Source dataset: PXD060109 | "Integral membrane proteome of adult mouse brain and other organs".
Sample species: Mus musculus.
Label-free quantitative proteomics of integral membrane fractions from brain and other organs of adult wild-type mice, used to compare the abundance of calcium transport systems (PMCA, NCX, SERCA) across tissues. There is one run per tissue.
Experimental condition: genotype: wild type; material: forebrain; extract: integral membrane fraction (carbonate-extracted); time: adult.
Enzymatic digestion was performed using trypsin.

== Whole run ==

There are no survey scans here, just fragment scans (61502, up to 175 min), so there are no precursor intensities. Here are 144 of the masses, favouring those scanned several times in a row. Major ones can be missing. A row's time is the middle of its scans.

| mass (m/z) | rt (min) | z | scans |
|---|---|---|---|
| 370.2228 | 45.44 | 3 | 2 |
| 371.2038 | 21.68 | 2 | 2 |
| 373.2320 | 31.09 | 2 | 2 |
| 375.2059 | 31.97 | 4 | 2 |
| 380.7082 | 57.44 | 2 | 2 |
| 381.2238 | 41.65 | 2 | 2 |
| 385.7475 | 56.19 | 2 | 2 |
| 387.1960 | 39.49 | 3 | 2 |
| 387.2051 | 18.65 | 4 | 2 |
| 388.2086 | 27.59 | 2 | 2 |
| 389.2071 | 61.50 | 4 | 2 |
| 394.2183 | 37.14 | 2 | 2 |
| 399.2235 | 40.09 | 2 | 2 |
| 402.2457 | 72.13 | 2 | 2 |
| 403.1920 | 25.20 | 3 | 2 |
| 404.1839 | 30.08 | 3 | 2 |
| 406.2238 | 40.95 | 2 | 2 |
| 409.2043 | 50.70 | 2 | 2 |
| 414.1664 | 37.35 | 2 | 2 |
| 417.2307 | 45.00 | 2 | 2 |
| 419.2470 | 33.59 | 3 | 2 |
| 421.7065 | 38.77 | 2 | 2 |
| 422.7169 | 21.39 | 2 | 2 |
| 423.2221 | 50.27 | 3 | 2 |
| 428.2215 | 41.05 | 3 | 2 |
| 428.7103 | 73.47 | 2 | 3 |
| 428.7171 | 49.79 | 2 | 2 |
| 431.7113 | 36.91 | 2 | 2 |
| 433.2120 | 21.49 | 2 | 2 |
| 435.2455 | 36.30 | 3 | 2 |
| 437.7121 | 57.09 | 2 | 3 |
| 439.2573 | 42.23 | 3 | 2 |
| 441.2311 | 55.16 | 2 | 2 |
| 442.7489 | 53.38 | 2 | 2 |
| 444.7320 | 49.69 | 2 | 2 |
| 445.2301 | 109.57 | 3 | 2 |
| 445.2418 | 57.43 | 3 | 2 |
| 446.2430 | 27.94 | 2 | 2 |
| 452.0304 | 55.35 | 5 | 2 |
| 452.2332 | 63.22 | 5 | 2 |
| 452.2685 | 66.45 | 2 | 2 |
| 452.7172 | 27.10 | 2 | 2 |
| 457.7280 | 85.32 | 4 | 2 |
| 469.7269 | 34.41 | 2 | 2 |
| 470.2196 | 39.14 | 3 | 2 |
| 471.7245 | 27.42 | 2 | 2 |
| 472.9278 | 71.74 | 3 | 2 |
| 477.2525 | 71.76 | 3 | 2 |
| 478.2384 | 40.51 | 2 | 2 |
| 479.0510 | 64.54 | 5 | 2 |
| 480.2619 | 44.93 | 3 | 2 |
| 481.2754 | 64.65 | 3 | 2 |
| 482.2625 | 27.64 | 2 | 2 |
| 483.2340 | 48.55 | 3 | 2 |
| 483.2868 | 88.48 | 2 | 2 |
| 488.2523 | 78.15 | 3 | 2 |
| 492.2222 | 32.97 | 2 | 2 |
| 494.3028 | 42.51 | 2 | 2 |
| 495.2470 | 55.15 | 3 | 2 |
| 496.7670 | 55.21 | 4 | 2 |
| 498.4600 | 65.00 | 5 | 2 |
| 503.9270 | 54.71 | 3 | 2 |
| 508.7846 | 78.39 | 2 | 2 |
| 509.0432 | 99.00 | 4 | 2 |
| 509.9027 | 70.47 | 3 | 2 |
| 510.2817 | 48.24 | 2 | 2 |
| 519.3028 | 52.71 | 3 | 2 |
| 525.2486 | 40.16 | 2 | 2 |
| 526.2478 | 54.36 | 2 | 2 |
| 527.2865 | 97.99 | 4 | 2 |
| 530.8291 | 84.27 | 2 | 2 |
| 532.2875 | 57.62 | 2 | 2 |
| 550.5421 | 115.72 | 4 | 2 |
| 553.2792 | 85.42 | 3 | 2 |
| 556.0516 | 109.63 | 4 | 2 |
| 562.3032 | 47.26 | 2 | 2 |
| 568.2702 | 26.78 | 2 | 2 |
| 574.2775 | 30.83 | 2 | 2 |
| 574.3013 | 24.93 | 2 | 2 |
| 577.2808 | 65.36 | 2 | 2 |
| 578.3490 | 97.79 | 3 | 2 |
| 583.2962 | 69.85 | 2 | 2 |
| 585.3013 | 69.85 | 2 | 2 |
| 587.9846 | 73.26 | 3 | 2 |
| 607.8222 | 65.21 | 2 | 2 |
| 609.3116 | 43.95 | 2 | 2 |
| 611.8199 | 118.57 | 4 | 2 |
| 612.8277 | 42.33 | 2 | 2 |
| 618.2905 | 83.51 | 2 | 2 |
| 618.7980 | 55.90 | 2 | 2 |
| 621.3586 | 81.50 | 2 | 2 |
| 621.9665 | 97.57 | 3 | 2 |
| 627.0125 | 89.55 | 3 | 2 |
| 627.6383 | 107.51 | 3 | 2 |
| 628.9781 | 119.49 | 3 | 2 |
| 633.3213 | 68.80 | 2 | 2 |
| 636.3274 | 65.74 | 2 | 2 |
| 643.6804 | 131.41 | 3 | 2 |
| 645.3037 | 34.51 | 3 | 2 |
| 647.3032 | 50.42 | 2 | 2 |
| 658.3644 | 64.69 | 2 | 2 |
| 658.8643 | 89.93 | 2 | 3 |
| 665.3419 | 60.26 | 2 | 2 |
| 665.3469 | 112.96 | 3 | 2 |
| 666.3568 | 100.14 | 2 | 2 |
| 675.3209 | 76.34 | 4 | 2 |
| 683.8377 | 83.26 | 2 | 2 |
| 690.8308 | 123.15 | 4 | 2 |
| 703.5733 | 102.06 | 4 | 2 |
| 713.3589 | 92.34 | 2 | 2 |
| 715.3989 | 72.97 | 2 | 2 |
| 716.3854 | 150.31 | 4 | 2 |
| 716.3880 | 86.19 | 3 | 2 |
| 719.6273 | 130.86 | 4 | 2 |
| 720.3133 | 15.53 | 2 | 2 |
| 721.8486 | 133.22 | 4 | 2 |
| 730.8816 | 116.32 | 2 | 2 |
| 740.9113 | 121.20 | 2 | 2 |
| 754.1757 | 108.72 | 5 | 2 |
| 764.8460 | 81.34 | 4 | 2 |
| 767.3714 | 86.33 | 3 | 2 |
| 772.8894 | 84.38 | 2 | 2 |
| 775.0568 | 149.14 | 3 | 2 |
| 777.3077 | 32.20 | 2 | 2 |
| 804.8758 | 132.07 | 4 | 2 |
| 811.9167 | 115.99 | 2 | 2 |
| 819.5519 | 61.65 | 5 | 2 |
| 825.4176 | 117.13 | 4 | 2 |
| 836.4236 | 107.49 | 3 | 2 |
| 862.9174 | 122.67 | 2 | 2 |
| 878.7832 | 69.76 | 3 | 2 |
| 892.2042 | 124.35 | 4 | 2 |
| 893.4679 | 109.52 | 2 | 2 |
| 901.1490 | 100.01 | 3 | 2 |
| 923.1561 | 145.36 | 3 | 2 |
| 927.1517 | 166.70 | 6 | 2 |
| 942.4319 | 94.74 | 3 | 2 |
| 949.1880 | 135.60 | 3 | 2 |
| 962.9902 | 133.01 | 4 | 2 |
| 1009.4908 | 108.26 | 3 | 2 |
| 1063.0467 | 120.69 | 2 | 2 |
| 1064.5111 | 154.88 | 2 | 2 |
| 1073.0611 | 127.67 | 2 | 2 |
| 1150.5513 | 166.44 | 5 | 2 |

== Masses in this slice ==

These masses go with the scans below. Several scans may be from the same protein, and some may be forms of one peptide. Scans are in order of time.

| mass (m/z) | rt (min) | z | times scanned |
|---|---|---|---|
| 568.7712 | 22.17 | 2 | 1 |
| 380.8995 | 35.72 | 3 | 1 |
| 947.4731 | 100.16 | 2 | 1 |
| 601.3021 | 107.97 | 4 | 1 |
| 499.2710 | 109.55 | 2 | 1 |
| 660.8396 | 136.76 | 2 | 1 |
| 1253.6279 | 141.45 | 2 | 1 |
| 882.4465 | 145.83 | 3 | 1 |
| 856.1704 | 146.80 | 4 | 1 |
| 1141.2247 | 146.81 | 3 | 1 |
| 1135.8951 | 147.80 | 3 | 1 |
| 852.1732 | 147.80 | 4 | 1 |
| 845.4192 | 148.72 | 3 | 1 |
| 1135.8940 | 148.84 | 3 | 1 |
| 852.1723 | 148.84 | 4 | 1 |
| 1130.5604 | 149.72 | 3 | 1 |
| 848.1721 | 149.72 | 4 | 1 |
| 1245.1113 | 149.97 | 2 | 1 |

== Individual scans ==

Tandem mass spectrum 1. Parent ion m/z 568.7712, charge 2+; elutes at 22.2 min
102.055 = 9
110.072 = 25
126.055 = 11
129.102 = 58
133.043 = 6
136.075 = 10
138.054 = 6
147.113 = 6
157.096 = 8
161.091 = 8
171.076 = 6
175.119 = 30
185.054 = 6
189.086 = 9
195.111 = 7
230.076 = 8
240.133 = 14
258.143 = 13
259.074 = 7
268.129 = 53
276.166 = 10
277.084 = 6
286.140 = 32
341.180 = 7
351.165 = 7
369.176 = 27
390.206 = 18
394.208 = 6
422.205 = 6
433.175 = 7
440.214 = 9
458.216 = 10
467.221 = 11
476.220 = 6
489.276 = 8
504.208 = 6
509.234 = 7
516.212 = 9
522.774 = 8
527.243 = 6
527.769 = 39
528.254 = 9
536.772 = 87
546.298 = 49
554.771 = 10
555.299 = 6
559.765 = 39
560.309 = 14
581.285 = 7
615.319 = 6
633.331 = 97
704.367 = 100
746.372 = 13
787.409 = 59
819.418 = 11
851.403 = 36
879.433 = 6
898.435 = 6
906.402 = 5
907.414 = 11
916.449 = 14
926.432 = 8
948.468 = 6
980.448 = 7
Interpreted peaks: 175.119 is y1; 276.166 is y2; 390.206 is y3; 489.276 is y4; 546.298 is y5; 633.331 is y6; 704.367 is y7; 851.403 is y8; 980.448 is y9; 157.096 is b1; 286.140 is b2; 433.175 is b3; 504.208 is b4; 615.319 is y6-H2O; 787.409 is y8-CH4SO; 916.449 is y9-CH4SO; 268.129 is b2-H2O; 369.176 is b3-CH4SO; 440.214 is b4-CH4SO; 527.243 is b5-CH4SO; 129.102 is a1; 258.143 is a2; 476.220 is a4; 536.772 is parent-CH4SO++; 559.765 is parent-H2O++; 259.074 is EM[Oxidation]-H2O internal; 277.084 is EM[Oxidation] internal; 102.055 is imm(E)
Sequence: [Formyl]-KEM[Oxidation]ASGVNTR, probability 80% / K[Formyl]EM[Oxidation]ASGVNTR, probability 10%
Positional isomers that this scan does not fully resolve.

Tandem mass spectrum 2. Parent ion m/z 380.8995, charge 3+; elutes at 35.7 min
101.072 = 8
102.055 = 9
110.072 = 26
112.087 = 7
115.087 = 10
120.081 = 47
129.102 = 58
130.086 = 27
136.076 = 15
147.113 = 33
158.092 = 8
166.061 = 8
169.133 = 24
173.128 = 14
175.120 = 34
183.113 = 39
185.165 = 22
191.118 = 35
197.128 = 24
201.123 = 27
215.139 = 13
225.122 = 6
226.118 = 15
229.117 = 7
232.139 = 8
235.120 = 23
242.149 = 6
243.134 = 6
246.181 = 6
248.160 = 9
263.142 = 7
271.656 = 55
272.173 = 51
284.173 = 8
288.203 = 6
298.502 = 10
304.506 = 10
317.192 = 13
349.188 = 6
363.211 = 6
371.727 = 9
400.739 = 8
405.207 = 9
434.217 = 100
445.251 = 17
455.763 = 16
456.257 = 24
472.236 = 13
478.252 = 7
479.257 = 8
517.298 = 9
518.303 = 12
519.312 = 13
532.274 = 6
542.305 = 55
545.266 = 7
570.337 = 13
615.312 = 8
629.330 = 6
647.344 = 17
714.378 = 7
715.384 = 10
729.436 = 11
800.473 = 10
Interpreted peaks: 175.120 is y1; 288.203 is y2; 729.436 is y6; 800.473 is y7; 400.739 is y7++; 158.092 is y1-NH3; 570.337 is y4-NH3; 456.257 is y8-NH3++; 185.165 is a2; 101.072 is imm(Q); 112.087 is imm(R-NH3)
Sequence: VLQAAAK[Carbamidomethyl]NIR, probability 40% / other, probability 60%

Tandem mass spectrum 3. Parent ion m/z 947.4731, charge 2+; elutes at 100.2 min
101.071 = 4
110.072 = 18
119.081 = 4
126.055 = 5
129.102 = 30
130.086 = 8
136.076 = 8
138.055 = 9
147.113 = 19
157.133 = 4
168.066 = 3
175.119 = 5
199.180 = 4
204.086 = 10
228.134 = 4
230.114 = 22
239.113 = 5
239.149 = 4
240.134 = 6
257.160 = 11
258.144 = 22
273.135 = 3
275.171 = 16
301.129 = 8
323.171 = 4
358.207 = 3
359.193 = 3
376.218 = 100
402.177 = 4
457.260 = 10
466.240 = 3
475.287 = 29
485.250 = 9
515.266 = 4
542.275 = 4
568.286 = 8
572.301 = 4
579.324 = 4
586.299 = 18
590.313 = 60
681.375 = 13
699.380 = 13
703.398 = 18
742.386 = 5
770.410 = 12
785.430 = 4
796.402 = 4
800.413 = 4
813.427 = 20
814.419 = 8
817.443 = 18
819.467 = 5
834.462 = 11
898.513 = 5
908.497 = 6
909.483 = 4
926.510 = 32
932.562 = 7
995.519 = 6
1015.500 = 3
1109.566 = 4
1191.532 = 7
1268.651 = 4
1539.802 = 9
Interpreted peaks: 147.113 is y1; 275.171 is y2; 376.218 is y3; 475.287 is y4; 590.313 is y5; 703.398 is y6; 817.443 is y7; 485.250 is b4; 586.299 is b5; 699.380 is b6; 813.427 is b7; 926.510 is b8; 1191.532 is b10; 129.102 is y1-H2O; 130.086 is y1-NH3; 257.160 is y2-H2O; 258.144 is y2-NH3; 358.207 is y3-H2O; 359.193 is y3-NH3; 572.301 is y5-H2O; 800.413 is y7-NH3; 568.286 is b5-H2O; 681.375 is b6-H2O; 796.402 is b7-NH3; 908.497 is b8-H2O; 909.483 is b8-NH3; 157.133 is a2; 785.430 is a7; 898.513 is a8; 228.134 is LN internal; 230.114 is TQ internal; 239.113 is HT internal; 273.135 is YH-CO internal; 301.129 is YH internal; 402.177 is YHT internal; 466.240 is HTLN internal; 101.071 is imm(Q); 110.072 is imm(H); 136.076 is imm(Y)
Sequence: AIYHTLNLC[Trioxidation]NIDVTQK, probability 90%

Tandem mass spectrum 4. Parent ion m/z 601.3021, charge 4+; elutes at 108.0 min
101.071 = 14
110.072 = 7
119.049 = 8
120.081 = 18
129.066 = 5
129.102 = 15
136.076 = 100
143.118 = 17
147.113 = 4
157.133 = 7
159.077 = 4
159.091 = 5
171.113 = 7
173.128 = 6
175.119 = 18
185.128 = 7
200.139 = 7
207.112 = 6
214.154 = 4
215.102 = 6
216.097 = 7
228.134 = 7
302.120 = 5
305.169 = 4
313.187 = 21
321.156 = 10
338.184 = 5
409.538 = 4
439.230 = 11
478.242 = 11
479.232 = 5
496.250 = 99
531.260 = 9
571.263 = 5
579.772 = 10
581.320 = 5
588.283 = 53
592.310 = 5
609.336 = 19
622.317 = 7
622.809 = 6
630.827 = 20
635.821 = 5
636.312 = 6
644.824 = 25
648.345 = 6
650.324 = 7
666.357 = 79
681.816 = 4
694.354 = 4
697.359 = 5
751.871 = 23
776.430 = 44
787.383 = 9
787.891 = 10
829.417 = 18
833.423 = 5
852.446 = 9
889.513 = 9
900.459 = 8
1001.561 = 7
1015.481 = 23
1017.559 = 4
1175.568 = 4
Interpreted peaks: 175.119 is y1; 338.184 is y2; 439.230 is y3; 496.250 is y4; 609.336 is y5; 305.169 is y5++; 666.357 is y6; 829.417 is y7; 900.459 is y8; 1015.481 is y9; 216.097 is b2; 592.310 is b5; 531.260 is b9++; 1175.568 is b10; 588.283 is b10++; 644.824 is b11++; 694.354 is b12++; 751.871 is b13++; 787.383 is b14++; 636.312 is b17+++; 321.156 is y2-NH3; 478.242 is y4-H2O; 479.232 is y4-NH3; 648.345 is y6-H2O; 579.772 is b10-NH3++; 635.821 is b11-H2O++; 143.118 is GI-CO internal; 159.077 is GT internal; 171.113 is GI internal; 200.139 is NI-CO internal; 215.102 is VD internal; 228.134 is NI internal; 101.071 is imm(Q); 110.072 is imm(H); 120.081 is imm(F); 136.076 is imm(Y); 787.891 is b14++ isotope
Sequence: TNKFTHGFQNIVDAYGIGTYR, probability 99%

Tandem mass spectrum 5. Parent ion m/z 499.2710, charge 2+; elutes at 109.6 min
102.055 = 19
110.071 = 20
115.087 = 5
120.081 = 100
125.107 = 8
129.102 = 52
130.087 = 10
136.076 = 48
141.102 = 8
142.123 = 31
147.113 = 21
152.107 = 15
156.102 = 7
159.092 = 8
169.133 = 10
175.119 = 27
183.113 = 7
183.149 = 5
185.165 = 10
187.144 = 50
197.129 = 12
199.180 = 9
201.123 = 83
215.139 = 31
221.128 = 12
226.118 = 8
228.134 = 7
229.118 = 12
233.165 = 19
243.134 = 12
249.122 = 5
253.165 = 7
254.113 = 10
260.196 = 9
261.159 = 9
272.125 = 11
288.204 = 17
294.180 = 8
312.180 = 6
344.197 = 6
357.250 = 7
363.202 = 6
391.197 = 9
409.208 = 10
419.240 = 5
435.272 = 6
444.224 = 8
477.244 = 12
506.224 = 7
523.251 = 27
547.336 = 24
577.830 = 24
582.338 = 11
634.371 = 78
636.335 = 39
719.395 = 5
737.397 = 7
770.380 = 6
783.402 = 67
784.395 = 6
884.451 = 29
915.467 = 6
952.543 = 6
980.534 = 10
Interpreted peaks: 147.113 is y1; 294.180 is y2; 409.208 is y3; 523.251 is y4; 636.335 is y5; 783.402 is y6; 884.451 is y7; 215.139 is b2; 129.102 is y1-H2O; 130.087 is y1-NH3; 391.197 is y3-H2O; 506.224 is y4-NH3; 197.129 is b2-H2O; 344.197 is b3-H2O; 187.144 is a2; 120.081 is imm(F)
Sequence: LTFLNS[Formyl]FK, probability 90%

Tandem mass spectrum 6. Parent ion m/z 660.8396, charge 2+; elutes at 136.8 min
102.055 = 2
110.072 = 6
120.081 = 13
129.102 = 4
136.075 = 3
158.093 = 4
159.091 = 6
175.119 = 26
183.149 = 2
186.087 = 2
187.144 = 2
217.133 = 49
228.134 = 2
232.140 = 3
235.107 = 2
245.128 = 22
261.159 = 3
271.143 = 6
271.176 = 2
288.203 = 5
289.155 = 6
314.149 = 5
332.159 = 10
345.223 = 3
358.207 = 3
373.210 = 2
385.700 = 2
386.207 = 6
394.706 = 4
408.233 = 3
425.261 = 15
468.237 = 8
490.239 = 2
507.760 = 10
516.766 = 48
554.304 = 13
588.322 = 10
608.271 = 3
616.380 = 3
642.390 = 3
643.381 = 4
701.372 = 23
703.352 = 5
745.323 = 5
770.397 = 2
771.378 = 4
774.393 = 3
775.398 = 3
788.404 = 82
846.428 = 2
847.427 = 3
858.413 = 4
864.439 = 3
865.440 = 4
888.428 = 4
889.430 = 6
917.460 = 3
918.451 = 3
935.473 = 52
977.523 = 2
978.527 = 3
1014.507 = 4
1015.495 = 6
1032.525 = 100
Interpreted peaks: 175.119 is y1; 288.203 is y2; 425.261 is y3; 554.304 is y4; 701.372 is y5; 788.404 is y6; 394.706 is y6++; 935.473 is y7; 468.237 is y7++; 1032.525 is y8; 516.766 is y8++; 289.155 is b2; 386.207 is b3; 158.093 is y1-NH3; 271.176 is y2-NH3; 408.233 is y3-NH3; 770.397 is y6-H2O; 771.378 is y6-NH3; 385.700 is y6-H2O++; 917.460 is y7-H2O; 918.451 is y7-NH3; 1014.507 is y8-H2O; 1015.495 is y8-NH3; 507.760 is y8-H2O++; 271.143 is b2-H2O; 261.159 is a2; 217.133 is PF-CO internal; 235.107 is FS internal; 245.128 is PF internal; 314.149 is PFS-H2O internal; 332.159 is PFS internal; 608.271 is PFSFE internal; 102.055 is imm(E); 110.072 is imm(H); 120.081 is imm(F)
Sequence: [Formyl]-FLPFSFEHIR, probability 85% / other, probability 15%

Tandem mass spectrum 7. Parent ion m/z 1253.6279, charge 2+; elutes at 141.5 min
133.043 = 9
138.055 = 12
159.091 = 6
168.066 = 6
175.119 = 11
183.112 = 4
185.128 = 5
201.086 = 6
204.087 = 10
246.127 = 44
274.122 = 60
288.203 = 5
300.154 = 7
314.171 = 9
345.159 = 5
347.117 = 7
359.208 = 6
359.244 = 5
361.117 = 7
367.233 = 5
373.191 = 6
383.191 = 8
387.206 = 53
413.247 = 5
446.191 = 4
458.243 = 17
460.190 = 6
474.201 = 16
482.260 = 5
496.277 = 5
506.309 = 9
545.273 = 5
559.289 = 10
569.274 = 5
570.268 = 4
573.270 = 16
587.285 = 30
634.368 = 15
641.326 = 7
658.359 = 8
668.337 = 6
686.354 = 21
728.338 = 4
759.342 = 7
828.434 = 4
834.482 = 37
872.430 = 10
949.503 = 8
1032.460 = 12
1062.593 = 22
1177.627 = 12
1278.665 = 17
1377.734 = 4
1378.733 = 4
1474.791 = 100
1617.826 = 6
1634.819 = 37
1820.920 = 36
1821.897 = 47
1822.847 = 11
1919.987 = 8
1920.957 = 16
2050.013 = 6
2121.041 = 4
Interpreted peaks: 175.119 is y1; 288.203 is y2; 359.244 is y3; 506.309 is y4; 634.368 is y5; 834.482 is y7; 949.503 is y8; 1062.593 is y9; 1177.627 is y10; 1278.665 is y11; 1377.734 is y12; 1474.791 is y13; 1634.819 is y14; 1820.920 is y15; 1919.987 is y16; 274.122 is b2; 387.206 is b3; 458.243 is b4; 587.285 is b5; 686.354 is b6; 872.430 is b7; 1032.460 is b8; 569.274 is b5-H2O; 668.337 is b6-H2O; 133.043 is a1; 246.127 is a2; 359.208 is a3; 559.289 is a5; 658.359 is a6; 185.128 is IA internal; 201.086 is AE internal; 300.154 is AEV internal; 314.171 is IAE internal; 347.117 is WC[Carbamidomethyl] internal; 159.091 is imm(W); 1378.733 is y12 isotope
Sequence: C[Carbamidomethyl]LIAEVWC[Carbamidomethyl]PVTDLDSIQFALR, probability 99%

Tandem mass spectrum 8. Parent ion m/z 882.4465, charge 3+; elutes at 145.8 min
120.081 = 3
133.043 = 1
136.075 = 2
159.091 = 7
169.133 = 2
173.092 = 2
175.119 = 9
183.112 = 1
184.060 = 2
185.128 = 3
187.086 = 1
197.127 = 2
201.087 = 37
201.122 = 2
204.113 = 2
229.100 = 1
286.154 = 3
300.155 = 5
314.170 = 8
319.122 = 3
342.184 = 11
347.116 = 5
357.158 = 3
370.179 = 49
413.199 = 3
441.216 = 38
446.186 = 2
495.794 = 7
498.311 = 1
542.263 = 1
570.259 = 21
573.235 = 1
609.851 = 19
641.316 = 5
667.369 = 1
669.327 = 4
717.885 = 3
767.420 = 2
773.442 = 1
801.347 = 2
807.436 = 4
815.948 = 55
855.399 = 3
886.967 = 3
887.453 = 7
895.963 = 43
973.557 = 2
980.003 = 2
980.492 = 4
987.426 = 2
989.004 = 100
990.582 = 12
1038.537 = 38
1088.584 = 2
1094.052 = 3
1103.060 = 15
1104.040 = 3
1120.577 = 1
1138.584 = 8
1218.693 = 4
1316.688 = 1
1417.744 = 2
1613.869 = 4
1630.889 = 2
Interpreted peaks: 175.119 is y1; 990.582 is y8; 495.794 is y8++; 1218.693 is y10; 609.851 is y10++; 667.369 is y11++; 717.885 is y12++; 767.420 is y13++; 1630.889 is y14; 815.948 is y14++; 895.963 is y15++; 989.004 is y16++; 1038.537 is y17++; 1103.060 is y18++; 1138.584 is y19++; 370.179 is b3; 441.216 is b4; 570.259 is b5; 669.327 is b6; 855.399 is b7; 498.311 is y4-NH3; 773.442 is y6-NH3; 973.557 is y8-NH3; 1088.584 is y9-NH3; 1316.688 is y11-NH3; 1417.744 is y12-NH3; 1613.869 is y14-NH3; 807.436 is y14-NH3++; 887.453 is y15-NH3++; 980.003 is y16-H2O++; 980.492 is y16-NH3++; 1094.052 is y18-H2O++; 229.100 is a2; 342.184 is a3; 542.263 is a5; 169.133 is PV-CO internal; 173.092 is AE-CO internal; 183.112 is VT-H2O internal; 185.128 is IA internal; 197.127 is PV internal; 201.087 is AE internal; 201.122 is VT internal; 286.154 is VW internal; 300.155 is AEV internal; 314.170 is IAE internal; 319.122 is WC[Carbamidomethyl]-CO internal; 347.116 is WC[Carbamidomethyl] internal; 357.158 is C[Carbamidomethyl]PV internal; 413.199 is PVTD internal; 446.186 is VWC[Carbamidomethyl] internal; 641.316 is PVTDLD internal; 120.081 is imm(F); 133.043 is imm(C(cam)); 159.091 is imm(W)
Sequence: C[Pyro-carbamidomethyl]LIAEVWC[Carbamidomethyl]PVTDLDSIQFALRR, probability 70% / other, probability 30%

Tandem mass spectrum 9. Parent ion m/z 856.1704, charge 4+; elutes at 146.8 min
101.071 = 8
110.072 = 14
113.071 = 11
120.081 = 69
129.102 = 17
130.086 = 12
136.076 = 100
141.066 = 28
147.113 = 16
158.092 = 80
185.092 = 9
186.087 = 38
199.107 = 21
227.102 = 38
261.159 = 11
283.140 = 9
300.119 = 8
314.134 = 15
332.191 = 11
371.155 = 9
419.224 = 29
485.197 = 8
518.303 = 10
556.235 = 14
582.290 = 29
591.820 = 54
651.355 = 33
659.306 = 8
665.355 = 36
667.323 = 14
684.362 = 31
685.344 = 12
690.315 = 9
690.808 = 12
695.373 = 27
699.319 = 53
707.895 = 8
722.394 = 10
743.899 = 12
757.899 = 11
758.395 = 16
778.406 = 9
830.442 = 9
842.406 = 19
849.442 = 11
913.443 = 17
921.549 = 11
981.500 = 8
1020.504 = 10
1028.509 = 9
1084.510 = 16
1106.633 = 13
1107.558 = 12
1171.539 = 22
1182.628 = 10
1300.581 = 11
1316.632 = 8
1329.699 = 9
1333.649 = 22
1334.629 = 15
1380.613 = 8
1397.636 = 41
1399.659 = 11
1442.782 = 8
Interpreted peaks: 147.113 is y1; 332.191 is y3; 419.224 is y4; 582.290 is y5; 695.373 is y6; 842.406 is y7; 913.443 is y8; 1084.510 is y10; 1171.539 is y11; 1300.581 is y12; 1397.636 is y13; 699.319 is y13++; 186.087 is b2; 283.140 is b3; 1106.633 is b10; 684.362 is b12++; 757.899 is b13++; 129.102 is y1-H2O; 130.086 is y1-NH3; 778.406 is y7-CH4SO; 849.442 is y8-CH4SO; 1020.504 is y10-CH4SO; 1380.613 is y13-NH3; 667.323 is y13-CH4SO++; 690.315 is y13-H2O++; 690.808 is y13-NH3++; 158.092 is a2; 185.092 is PS internal; 199.107 is PE-CO internal; 227.102 is PE internal; 261.159 is FI internal; 314.134 is PES internal; 371.155 is PESG internal; 485.197 is PESGN internal; 556.235 is PESGNA internal; 101.071 is imm(Q); 110.072 is imm(H); 120.081 is imm(F); 136.076 is imm(Y); 758.395 is b13++ isotope
Sequence: NAPSLLIHFINM[Oxidation]FLFSYPESGNAM[Oxidation]LYSGQK, probability 99%

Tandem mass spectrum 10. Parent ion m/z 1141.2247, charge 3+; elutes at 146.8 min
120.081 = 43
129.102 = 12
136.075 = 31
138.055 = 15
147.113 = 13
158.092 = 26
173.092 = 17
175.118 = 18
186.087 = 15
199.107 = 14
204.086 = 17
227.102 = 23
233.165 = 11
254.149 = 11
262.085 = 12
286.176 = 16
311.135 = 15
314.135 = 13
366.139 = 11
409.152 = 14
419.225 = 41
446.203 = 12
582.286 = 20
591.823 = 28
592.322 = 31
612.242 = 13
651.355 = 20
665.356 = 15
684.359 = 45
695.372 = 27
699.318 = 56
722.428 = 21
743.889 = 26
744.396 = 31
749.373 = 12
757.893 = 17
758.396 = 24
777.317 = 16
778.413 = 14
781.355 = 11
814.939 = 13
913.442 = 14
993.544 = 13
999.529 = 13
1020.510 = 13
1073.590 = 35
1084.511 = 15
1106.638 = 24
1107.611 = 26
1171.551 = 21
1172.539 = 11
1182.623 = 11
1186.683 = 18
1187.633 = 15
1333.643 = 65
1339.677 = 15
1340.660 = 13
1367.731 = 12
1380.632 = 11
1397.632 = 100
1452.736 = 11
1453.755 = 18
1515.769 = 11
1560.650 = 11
Same neutral mass as scan 9, in a different charge state and at about the same time. The peaks in common include that scan's y4, y5, y6, y8, y10, y11, y13 and y13++.
Interpreted peaks: 147.113 is y1; 419.225 is y4; 582.286 is y5; 695.372 is y6; 913.442 is y8; 1084.511 is y10; 1171.551 is y11; 1397.632 is y13; 699.318 is y13++; 186.087 is b2; 993.544 is b9; 1106.638 is b10; 684.359 is b12++; 757.893 is b13++; 129.102 is y1-H2O; 778.413 is y7-CH4SO; 1020.510 is y10-CH4SO; 1333.643 is y13-CH4SO; 749.373 is b13-NH3++; 158.092 is a2; 199.107 is PE-CO internal; 227.102 is PE internal; 262.085 is NM[Oxidation] internal; 314.135 is PES internal; 409.152 is NM[Oxidation]F internal; 446.203 is NAM[Oxidation]L internal; 120.081 is imm(F); 136.075 is imm(Y); 758.396 is b13++ isotope
Sequence: NAPSLLIHFINM[Oxidation]FLFSYPESGNAM[Oxidation]LYSGQK, probability 90%

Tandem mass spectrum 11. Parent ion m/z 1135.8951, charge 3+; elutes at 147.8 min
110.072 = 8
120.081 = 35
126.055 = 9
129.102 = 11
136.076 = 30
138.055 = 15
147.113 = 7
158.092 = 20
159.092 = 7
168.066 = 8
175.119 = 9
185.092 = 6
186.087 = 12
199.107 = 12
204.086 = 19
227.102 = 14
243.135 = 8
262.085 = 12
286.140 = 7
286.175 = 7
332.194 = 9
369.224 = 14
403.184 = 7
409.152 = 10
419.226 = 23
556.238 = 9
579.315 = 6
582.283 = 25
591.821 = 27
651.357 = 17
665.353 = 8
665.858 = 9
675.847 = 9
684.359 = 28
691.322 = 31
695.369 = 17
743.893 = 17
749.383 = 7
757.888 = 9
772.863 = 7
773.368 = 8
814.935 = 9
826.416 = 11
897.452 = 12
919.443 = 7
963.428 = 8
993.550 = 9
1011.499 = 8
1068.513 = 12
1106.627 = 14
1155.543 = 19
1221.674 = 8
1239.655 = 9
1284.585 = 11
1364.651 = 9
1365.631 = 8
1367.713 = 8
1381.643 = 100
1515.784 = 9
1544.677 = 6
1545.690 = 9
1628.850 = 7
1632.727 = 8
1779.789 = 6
Relative to scan 10, the neutral mass is about 15.99 Da lighter. Shared peaks include that scan's b9, b10, b12++, b13++, y1, y4, y5 and y6. Moved by the same mass, divided by the ion's charge: that scan's y8 to 897.452, y10 to 1068.513, y11 to 1155.543, y13 to 1381.643, y13++ to 691.322.
Interpreted peaks: 147.113 is y1; 332.194 is y3; 419.226 is y4; 582.283 is y5; 695.369 is y6; 826.416 is y7; 897.452 is y8; 1011.499 is y9; 1068.513 is y10; 1155.543 is y11; 1284.585 is y12; 1381.643 is y13; 691.322 is y13++; 1544.677 is y14; 772.863 is y14++; 186.087 is b2; 993.550 is b9; 1106.627 is b10; 1367.713 is b12; 684.359 is b12++; 757.888 is b13++; 129.102 is y1-H2O; 579.315 is b6-NH3; 675.847 is b12-NH3++; 749.383 is b13-NH3++; 158.092 is a2; 185.092 is PS internal; 199.107 is PE-CO internal; 227.102 is PE internal; 262.085 is NM[Oxidation] internal; 409.152 is NM[Oxidation]F internal; 556.238 is PESGNA internal; 110.072 is imm(H); 120.081 is imm(F); 136.076 is imm(Y); 773.368 is y14++ isotope; 1545.690 is y14 isotope
Sequence: NAPSLLIHFINM[Oxidation]FLFSYPESGNAMLYSGQK, probability 99%

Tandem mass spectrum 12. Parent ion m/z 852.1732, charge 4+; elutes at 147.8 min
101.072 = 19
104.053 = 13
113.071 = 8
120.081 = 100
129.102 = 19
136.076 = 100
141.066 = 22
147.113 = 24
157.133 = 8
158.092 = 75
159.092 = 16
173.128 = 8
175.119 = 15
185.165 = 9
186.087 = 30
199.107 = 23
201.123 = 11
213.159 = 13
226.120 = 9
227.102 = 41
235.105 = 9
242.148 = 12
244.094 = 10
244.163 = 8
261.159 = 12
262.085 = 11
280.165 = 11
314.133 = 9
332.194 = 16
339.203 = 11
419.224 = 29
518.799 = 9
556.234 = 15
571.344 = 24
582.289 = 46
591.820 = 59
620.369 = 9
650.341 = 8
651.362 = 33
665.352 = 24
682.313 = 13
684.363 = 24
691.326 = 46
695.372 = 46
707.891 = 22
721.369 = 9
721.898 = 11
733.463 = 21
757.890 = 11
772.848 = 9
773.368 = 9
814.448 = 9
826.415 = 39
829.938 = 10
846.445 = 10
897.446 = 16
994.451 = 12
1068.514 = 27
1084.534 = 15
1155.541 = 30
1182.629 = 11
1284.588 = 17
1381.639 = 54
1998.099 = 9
The same neutral mass as scan 11, in a different charge state and at about the same time. The peaks in common include scan 11's y7, y8, y10, y11, y12, y13, y13++ and y14++.
Interpreted peaks: 147.113 is y1; 332.194 is y3; 419.224 is y4; 582.289 is y5; 695.372 is y6; 826.415 is y7; 897.446 is y8; 1068.514 is y10; 1155.541 is y11; 1284.588 is y12; 1381.639 is y13; 691.326 is y13++; 772.848 is y14++; 186.087 is b2; 684.363 is b12++; 757.890 is b13++; 814.448 is b14++; 129.102 is y1-H2O; 994.451 is y9-NH3; 682.313 is y13-H2O++; 158.092 is a2; 173.128 is SL-CO internal; 199.107 is PE-CO internal; 201.123 is SL internal; 227.102 is PE internal; 235.105 is FS internal; 261.159 is FI internal; 262.085 is NM[Oxidation] internal; 314.133 is PES internal; 556.234 is PESGNA internal; 101.072 is imm(Q); 104.053 is imm(M); 120.081 is imm(F); 136.076 is imm(Y)
Sequence: NAPSLLIHFINM[Oxidation]FLFSYPESGNAMLYSGQK, probability 99%

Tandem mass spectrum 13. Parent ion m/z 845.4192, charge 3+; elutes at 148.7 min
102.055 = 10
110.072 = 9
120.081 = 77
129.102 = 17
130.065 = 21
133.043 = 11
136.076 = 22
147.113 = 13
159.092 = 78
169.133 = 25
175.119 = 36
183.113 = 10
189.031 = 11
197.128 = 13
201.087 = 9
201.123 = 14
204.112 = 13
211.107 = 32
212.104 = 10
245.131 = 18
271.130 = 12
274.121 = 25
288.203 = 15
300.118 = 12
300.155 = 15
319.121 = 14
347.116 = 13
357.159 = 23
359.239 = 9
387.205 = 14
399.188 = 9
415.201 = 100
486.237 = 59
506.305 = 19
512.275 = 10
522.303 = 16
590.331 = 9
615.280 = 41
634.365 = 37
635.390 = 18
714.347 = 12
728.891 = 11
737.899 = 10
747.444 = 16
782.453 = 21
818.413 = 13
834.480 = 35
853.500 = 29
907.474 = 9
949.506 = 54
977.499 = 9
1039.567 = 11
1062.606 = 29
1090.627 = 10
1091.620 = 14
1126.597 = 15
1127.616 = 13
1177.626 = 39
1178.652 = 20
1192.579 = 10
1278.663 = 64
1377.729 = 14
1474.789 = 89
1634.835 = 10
Compared with scan 7, the neutral mass is about 27.99 Da heavier. Recurring here: that scan's y7, y8, y9, y10, y11, y12, y13 and y14. Moved by the same mass: that scan's b3 to 415.201, b4 to 486.237, b5 to 615.280, b6 to 714.347.
Interpreted peaks: 175.119 is y1; 288.203 is y2; 359.239 is y3; 506.305 is y4; 634.365 is y5; 747.444 is y6; 834.480 is y7; 949.506 is y8; 1062.606 is y9; 1177.626 is y10; 1278.663 is y11; 1377.729 is y12; 1474.789 is y13; 737.899 is y13++; 1634.835 is y14; 189.031 is b1; 415.201 is b3; 486.237 is b4; 615.280 is b5; 714.347 is b6; 728.891 is y13-H2O++; 274.121 is a2; 387.205 is a3; 169.133 is PV-CO internal; 183.113 is VT-H2O internal; 197.128 is PV internal; 201.087 is AE internal; 201.123 is VT internal; 300.155 is AEV internal; 319.121 is WC[Carbamidomethyl]-CO internal; 347.116 is WC[Carbamidomethyl] internal; 357.159 is C[Carbamidomethyl]PV internal; 102.055 is imm(E); 120.081 is imm(F); 133.043 is imm(C(cam)); 159.092 is imm(W)
Sequence: [Formyl]-C[Carbamidomethyl]LIAEVWC[Carbamidomethyl]PVTDLDSIQFALR, probability 75% / other, probability 25%

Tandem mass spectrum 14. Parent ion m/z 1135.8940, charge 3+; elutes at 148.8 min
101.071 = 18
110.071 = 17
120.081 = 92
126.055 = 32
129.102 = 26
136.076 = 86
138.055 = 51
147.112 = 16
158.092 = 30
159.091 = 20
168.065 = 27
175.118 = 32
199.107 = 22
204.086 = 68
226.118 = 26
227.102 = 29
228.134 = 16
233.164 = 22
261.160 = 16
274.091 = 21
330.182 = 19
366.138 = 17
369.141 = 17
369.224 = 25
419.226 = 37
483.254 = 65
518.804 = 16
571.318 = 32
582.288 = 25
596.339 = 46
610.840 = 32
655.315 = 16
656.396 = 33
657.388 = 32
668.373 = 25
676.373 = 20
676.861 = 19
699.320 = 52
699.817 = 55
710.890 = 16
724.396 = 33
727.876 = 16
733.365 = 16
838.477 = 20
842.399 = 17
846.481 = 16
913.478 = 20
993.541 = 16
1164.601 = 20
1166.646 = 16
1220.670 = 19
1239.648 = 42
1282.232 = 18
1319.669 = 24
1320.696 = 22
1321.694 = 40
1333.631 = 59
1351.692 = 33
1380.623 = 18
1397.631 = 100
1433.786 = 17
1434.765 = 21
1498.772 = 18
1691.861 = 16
The same precursor as scan 11. A modification may sit on another residue here, which would move the fragments between the two sites. The peaks in common include scan 11's b9, y1, y4 and y5.
Interpreted peaks: 147.112 is y1; 419.226 is y4; 582.288 is y5; 842.399 is y7; 1397.631 is y13; 699.320 is y13++; 483.254 is b5; 596.339 is b6; 846.481 is b8; 993.541 is b9; 1220.670 is b11; 610.840 is b11++; 1498.772 is b13; 129.102 is y1-H2O; 1333.631 is y13-CH4SO; 1380.623 is y13-NH3; 158.092 is a2; 101.071 is imm(Q); 110.071 is imm(H); 120.081 is imm(F); 136.076 is imm(Y); 699.817 is y13++ isotope
Sequence: NAPSLLIHFINMFLFSYPESGNAM[Oxidation]LYSGQK, probability 90%

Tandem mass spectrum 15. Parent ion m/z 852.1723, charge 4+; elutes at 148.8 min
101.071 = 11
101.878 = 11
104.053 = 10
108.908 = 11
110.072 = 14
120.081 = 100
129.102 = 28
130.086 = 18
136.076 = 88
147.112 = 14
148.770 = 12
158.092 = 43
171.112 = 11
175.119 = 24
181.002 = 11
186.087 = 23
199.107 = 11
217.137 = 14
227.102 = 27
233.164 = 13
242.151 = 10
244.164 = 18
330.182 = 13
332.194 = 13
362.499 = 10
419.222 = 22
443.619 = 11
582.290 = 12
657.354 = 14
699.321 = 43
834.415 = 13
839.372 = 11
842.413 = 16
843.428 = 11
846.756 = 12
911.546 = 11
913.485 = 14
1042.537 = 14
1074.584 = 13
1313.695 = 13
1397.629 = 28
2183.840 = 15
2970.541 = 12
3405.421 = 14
The same neutral mass as scan 14, in a different charge state and at about the same time. The peaks in common include scan 14's y1, y4, y5, y7, y13 and y13++.
Interpreted peaks: 147.112 is y1; 332.194 is y3; 419.222 is y4; 582.290 is y5; 842.413 is y7; 1397.629 is y13; 699.321 is y13++; 186.087 is b2; 129.102 is y1-H2O; 130.086 is y1-NH3; 158.092 is a2; 199.107 is PE-CO internal; 227.102 is PE internal; 101.071 is imm(Q); 104.053 is imm(M); 110.072 is imm(H); 120.081 is imm(F); 136.076 is imm(Y)
Sequence: NAPSLLIHFINMFLFSYPESGNAM[Oxidation]LYSGQK, probability 60% / other, probability 40%

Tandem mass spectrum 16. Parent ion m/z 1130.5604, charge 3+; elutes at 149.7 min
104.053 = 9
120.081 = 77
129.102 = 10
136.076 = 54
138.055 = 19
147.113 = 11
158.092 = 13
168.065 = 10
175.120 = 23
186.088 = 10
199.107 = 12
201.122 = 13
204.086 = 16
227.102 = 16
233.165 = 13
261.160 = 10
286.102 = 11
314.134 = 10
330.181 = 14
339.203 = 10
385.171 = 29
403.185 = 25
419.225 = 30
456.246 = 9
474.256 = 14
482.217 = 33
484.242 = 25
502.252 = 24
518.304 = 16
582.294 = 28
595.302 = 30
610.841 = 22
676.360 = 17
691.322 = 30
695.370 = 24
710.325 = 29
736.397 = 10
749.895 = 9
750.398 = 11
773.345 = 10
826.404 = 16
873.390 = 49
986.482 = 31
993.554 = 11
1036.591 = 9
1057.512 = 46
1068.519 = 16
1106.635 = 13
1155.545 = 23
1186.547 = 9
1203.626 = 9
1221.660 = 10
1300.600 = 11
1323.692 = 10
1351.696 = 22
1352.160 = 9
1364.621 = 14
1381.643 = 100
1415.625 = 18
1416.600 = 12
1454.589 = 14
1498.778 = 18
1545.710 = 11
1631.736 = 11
Against scan 14, this peptide measures about 16.00 Da lighter. Shared peaks include scan 14's b9, b11++, b13, y1, y4 and y5. Shifted by that mass, divided by the ion's charge: scan 14's y7 to 826.404, y13 to 1381.643, y13++ to 691.322.
Interpreted peaks: 147.113 is y1; 419.225 is y4; 582.294 is y5; 695.370 is y6; 826.404 is y7; 1068.519 is y10; 1155.545 is y11; 1381.643 is y13; 691.322 is y13++; 1631.736 is y15; 186.088 is b2; 993.554 is b9; 1106.635 is b10; 610.841 is b11++; 1351.696 is b12; 676.360 is b12++; 1498.778 is b13; 749.895 is b13++; 129.102 is y1-H2O; 1364.621 is y13-NH3; 158.092 is a2; 199.107 is PE-CO internal; 201.122 is SL internal; 227.102 is PE internal; 233.165 is FI-CO internal; 261.160 is FI internal; 314.134 is PES internal; 104.053 is imm(M); 120.081 is imm(F); 136.076 is imm(Y); 750.398 is b13++ isotope
Sequence: NAPSLLIHFINMFLFSYPESGNAMLYSGQK, probability 99%

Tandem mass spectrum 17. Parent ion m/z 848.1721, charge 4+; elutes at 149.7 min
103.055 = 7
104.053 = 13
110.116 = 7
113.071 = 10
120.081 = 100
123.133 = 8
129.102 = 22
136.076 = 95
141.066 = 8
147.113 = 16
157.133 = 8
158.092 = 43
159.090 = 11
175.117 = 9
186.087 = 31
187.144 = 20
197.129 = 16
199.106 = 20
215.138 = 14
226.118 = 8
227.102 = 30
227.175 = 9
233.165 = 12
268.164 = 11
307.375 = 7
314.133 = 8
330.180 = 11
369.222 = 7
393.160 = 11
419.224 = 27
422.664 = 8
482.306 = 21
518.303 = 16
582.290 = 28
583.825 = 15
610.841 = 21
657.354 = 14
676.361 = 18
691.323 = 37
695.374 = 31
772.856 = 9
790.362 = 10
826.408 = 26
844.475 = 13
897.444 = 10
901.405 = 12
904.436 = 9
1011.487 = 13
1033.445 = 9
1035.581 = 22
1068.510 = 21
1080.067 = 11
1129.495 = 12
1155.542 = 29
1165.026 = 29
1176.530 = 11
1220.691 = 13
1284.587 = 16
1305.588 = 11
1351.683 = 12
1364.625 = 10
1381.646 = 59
The same neutral mass as scan 16, at another charge and at about the same time. The peaks in common include scan 16's y4, y5, y6, y7, y10, y11, y13 and y13++.
Interpreted peaks: 147.113 is y1; 419.224 is y4; 582.290 is y5; 695.374 is y6; 826.408 is y7; 897.444 is y8; 1011.487 is y9; 1068.510 is y10; 1155.542 is y11; 1284.587 is y12; 1381.646 is y13; 691.323 is y13++; 772.856 is y14++; 186.087 is b2; 610.841 is b11++; 676.361 is b12++; 129.102 is y1-H2O; 1364.625 is y13-NH3; 158.092 is a2; 199.106 is PE-CO internal; 227.102 is PE internal; 227.175 is LL internal; 314.133 is PES internal; 393.160 is NMF internal; 104.053 is imm(M); 120.081 is imm(F); 136.076 is imm(Y)
Sequence: NAPSLLIHFINMFLFSYPESGNAMLYSGQK, probability 99%

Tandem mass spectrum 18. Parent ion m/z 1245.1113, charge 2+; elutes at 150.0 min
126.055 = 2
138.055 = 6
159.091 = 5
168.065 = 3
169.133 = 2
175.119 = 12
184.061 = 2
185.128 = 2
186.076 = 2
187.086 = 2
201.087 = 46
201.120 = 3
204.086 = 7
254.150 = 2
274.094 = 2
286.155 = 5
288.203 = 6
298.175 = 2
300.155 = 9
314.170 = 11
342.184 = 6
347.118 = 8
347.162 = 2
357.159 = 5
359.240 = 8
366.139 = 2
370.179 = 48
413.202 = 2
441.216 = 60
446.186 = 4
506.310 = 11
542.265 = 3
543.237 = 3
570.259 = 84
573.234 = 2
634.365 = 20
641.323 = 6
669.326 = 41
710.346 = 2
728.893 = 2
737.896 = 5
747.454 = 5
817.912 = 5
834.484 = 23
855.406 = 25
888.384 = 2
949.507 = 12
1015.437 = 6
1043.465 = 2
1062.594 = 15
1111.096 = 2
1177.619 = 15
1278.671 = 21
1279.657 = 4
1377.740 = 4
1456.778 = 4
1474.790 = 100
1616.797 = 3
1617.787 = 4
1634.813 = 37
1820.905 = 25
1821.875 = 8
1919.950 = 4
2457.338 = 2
Relative to scan 7, the neutral mass is about 17.03 Da lighter. The peaks in common include scan 7's y9, y10, y11, y12, y13, y14, y15 and y16. Moved by the same mass: scan 7's b3 to 370.179, b4 to 441.216, b5 to 570.259, b6 to 669.326, b7 to 855.406.
Interpreted peaks: 175.119 is y1; 288.203 is y2; 359.240 is y3; 506.310 is y4; 634.365 is y5; 747.454 is y6; 834.484 is y7; 949.507 is y8; 1062.594 is y9; 1177.619 is y10; 1278.671 is y11; 1377.740 is y12; 1474.790 is y13; 737.896 is y13++; 1634.813 is y14; 817.912 is y14++; 1820.905 is y15; 1919.950 is y16; 370.179 is b3; 441.216 is b4; 570.259 is b5; 669.326 is b6; 855.406 is b7; 1015.437 is b8; 1456.778 is y13-H2O; 728.893 is y13-H2O++; 1616.797 is y14-H2O; 1617.787 is y14-NH3; 342.184 is a3; 542.265 is a5; 185.128 is IA internal; 201.087 is AE internal; 286.155 is VW internal; 298.175 is PVT internal; 300.155 is AEV internal; 314.170 is IAE internal; 347.118 is WC[Carbamidomethyl] internal; 357.159 is C[Carbamidomethyl]PV internal; 413.202 is PVTD internal; 446.186 is VWC[Carbamidomethyl] internal; 543.237 is VWC[Carbamidomethyl]P internal; 159.091 is imm(W)
Sequence: C[Pyro-carbamidomethyl]LIAEVWC[Carbamidomethyl]PVTDLDSIQFALR, probability 70% / other, probability 30%

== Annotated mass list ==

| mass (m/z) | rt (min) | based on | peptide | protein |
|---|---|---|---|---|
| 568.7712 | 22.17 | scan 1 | [Formyl]-KEM[Oxidation]ASGVNTR (site uncertain) | Atp6v0a1 |
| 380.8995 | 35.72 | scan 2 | VLQAAAK[Carbamidomethyl]NIR (only a guess) | Atp6v0a1, if the peptide is right |
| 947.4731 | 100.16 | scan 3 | AIYHTLNLC[Trioxidation]NIDVTQK | Atp6v0a1 |
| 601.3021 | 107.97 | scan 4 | TNKFTHGFQNIVDAYGIGTYR | Atp6v0a1 |
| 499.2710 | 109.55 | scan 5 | LTFLNS[Formyl]FK | Atp6v0a1 (or a close relative) |
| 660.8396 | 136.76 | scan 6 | [Formyl]-FLPFSFEHIR | Atp6v0a1 |
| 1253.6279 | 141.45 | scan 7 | C[Carbamidomethyl]LIAEVWC[Carbamidomethyl]PVTDLDSIQFALR | Atp6v0a1 |
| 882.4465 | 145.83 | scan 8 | C[Pyro-carbamidomethyl]LIAEVWC[Carbamidomethyl]PVTDLDSIQFALRR (uncertain) | Atp6v0a1, if the peptide is right |
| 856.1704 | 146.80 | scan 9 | NAPSLLIHFINM[Oxidation]FLFSYPESGNAM[Oxidation]LYSGQK | Atp6v0a1 |
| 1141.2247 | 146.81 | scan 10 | NAPSLLIHFINM[Oxidation]FLFSYPESGNAM[Oxidation]LYSGQK | Atp6v0a1 |
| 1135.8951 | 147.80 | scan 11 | NAPSLLIHFINM[Oxidation]FLFSYPESGNAMLYSGQK | Atp6v0a1 |
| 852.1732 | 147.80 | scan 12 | NAPSLLIHFINM[Oxidation]FLFSYPESGNAMLYSGQK | Atp6v0a1 |
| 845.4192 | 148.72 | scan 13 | [Formyl]-C[Carbamidomethyl]LIAEVWC[Carbamidomethyl]PVTDLDSIQFALR (uncertain) | Atp6v0a1, if the peptide is right |
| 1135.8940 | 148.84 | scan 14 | NAPSLLIHFINMFLFSYPESGNAM[Oxidation]LYSGQK | Atp6v0a1 |
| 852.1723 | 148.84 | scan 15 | NAPSLLIHFINMFLFSYPESGNAM[Oxidation]LYSGQK (uncertain) | Atp6v0a1, if the peptide is right |
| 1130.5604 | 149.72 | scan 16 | NAPSLLIHFINMFLFSYPESGNAMLYSGQK | Atp6v0a1 |
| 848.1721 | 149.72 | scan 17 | NAPSLLIHFINMFLFSYPESGNAMLYSGQK | Atp6v0a1 |
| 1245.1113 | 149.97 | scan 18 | C[Pyro-carbamidomethyl]LIAEVWC[Carbamidomethyl]PVTDLDSIQFALR (uncertain) | Atp6v0a1, if the peptide is right |

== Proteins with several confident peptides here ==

- Scans 1, 3, 4, 5, 6, 7, 9, 10, 11, 12, 14, 16 and 17: 7 peptides of V-type proton ATPase 116 kDa subunit a 1 (Atp6v0a1, Q9Z1G4). These scans cover residues 262-271, 309-345, 374-394, 537-544, 612-641 and 824-833 of its 839 residues. 1 of the peptides could also come from a close relative. Scans 2, 8, 13, 15 and 18 may belong here too.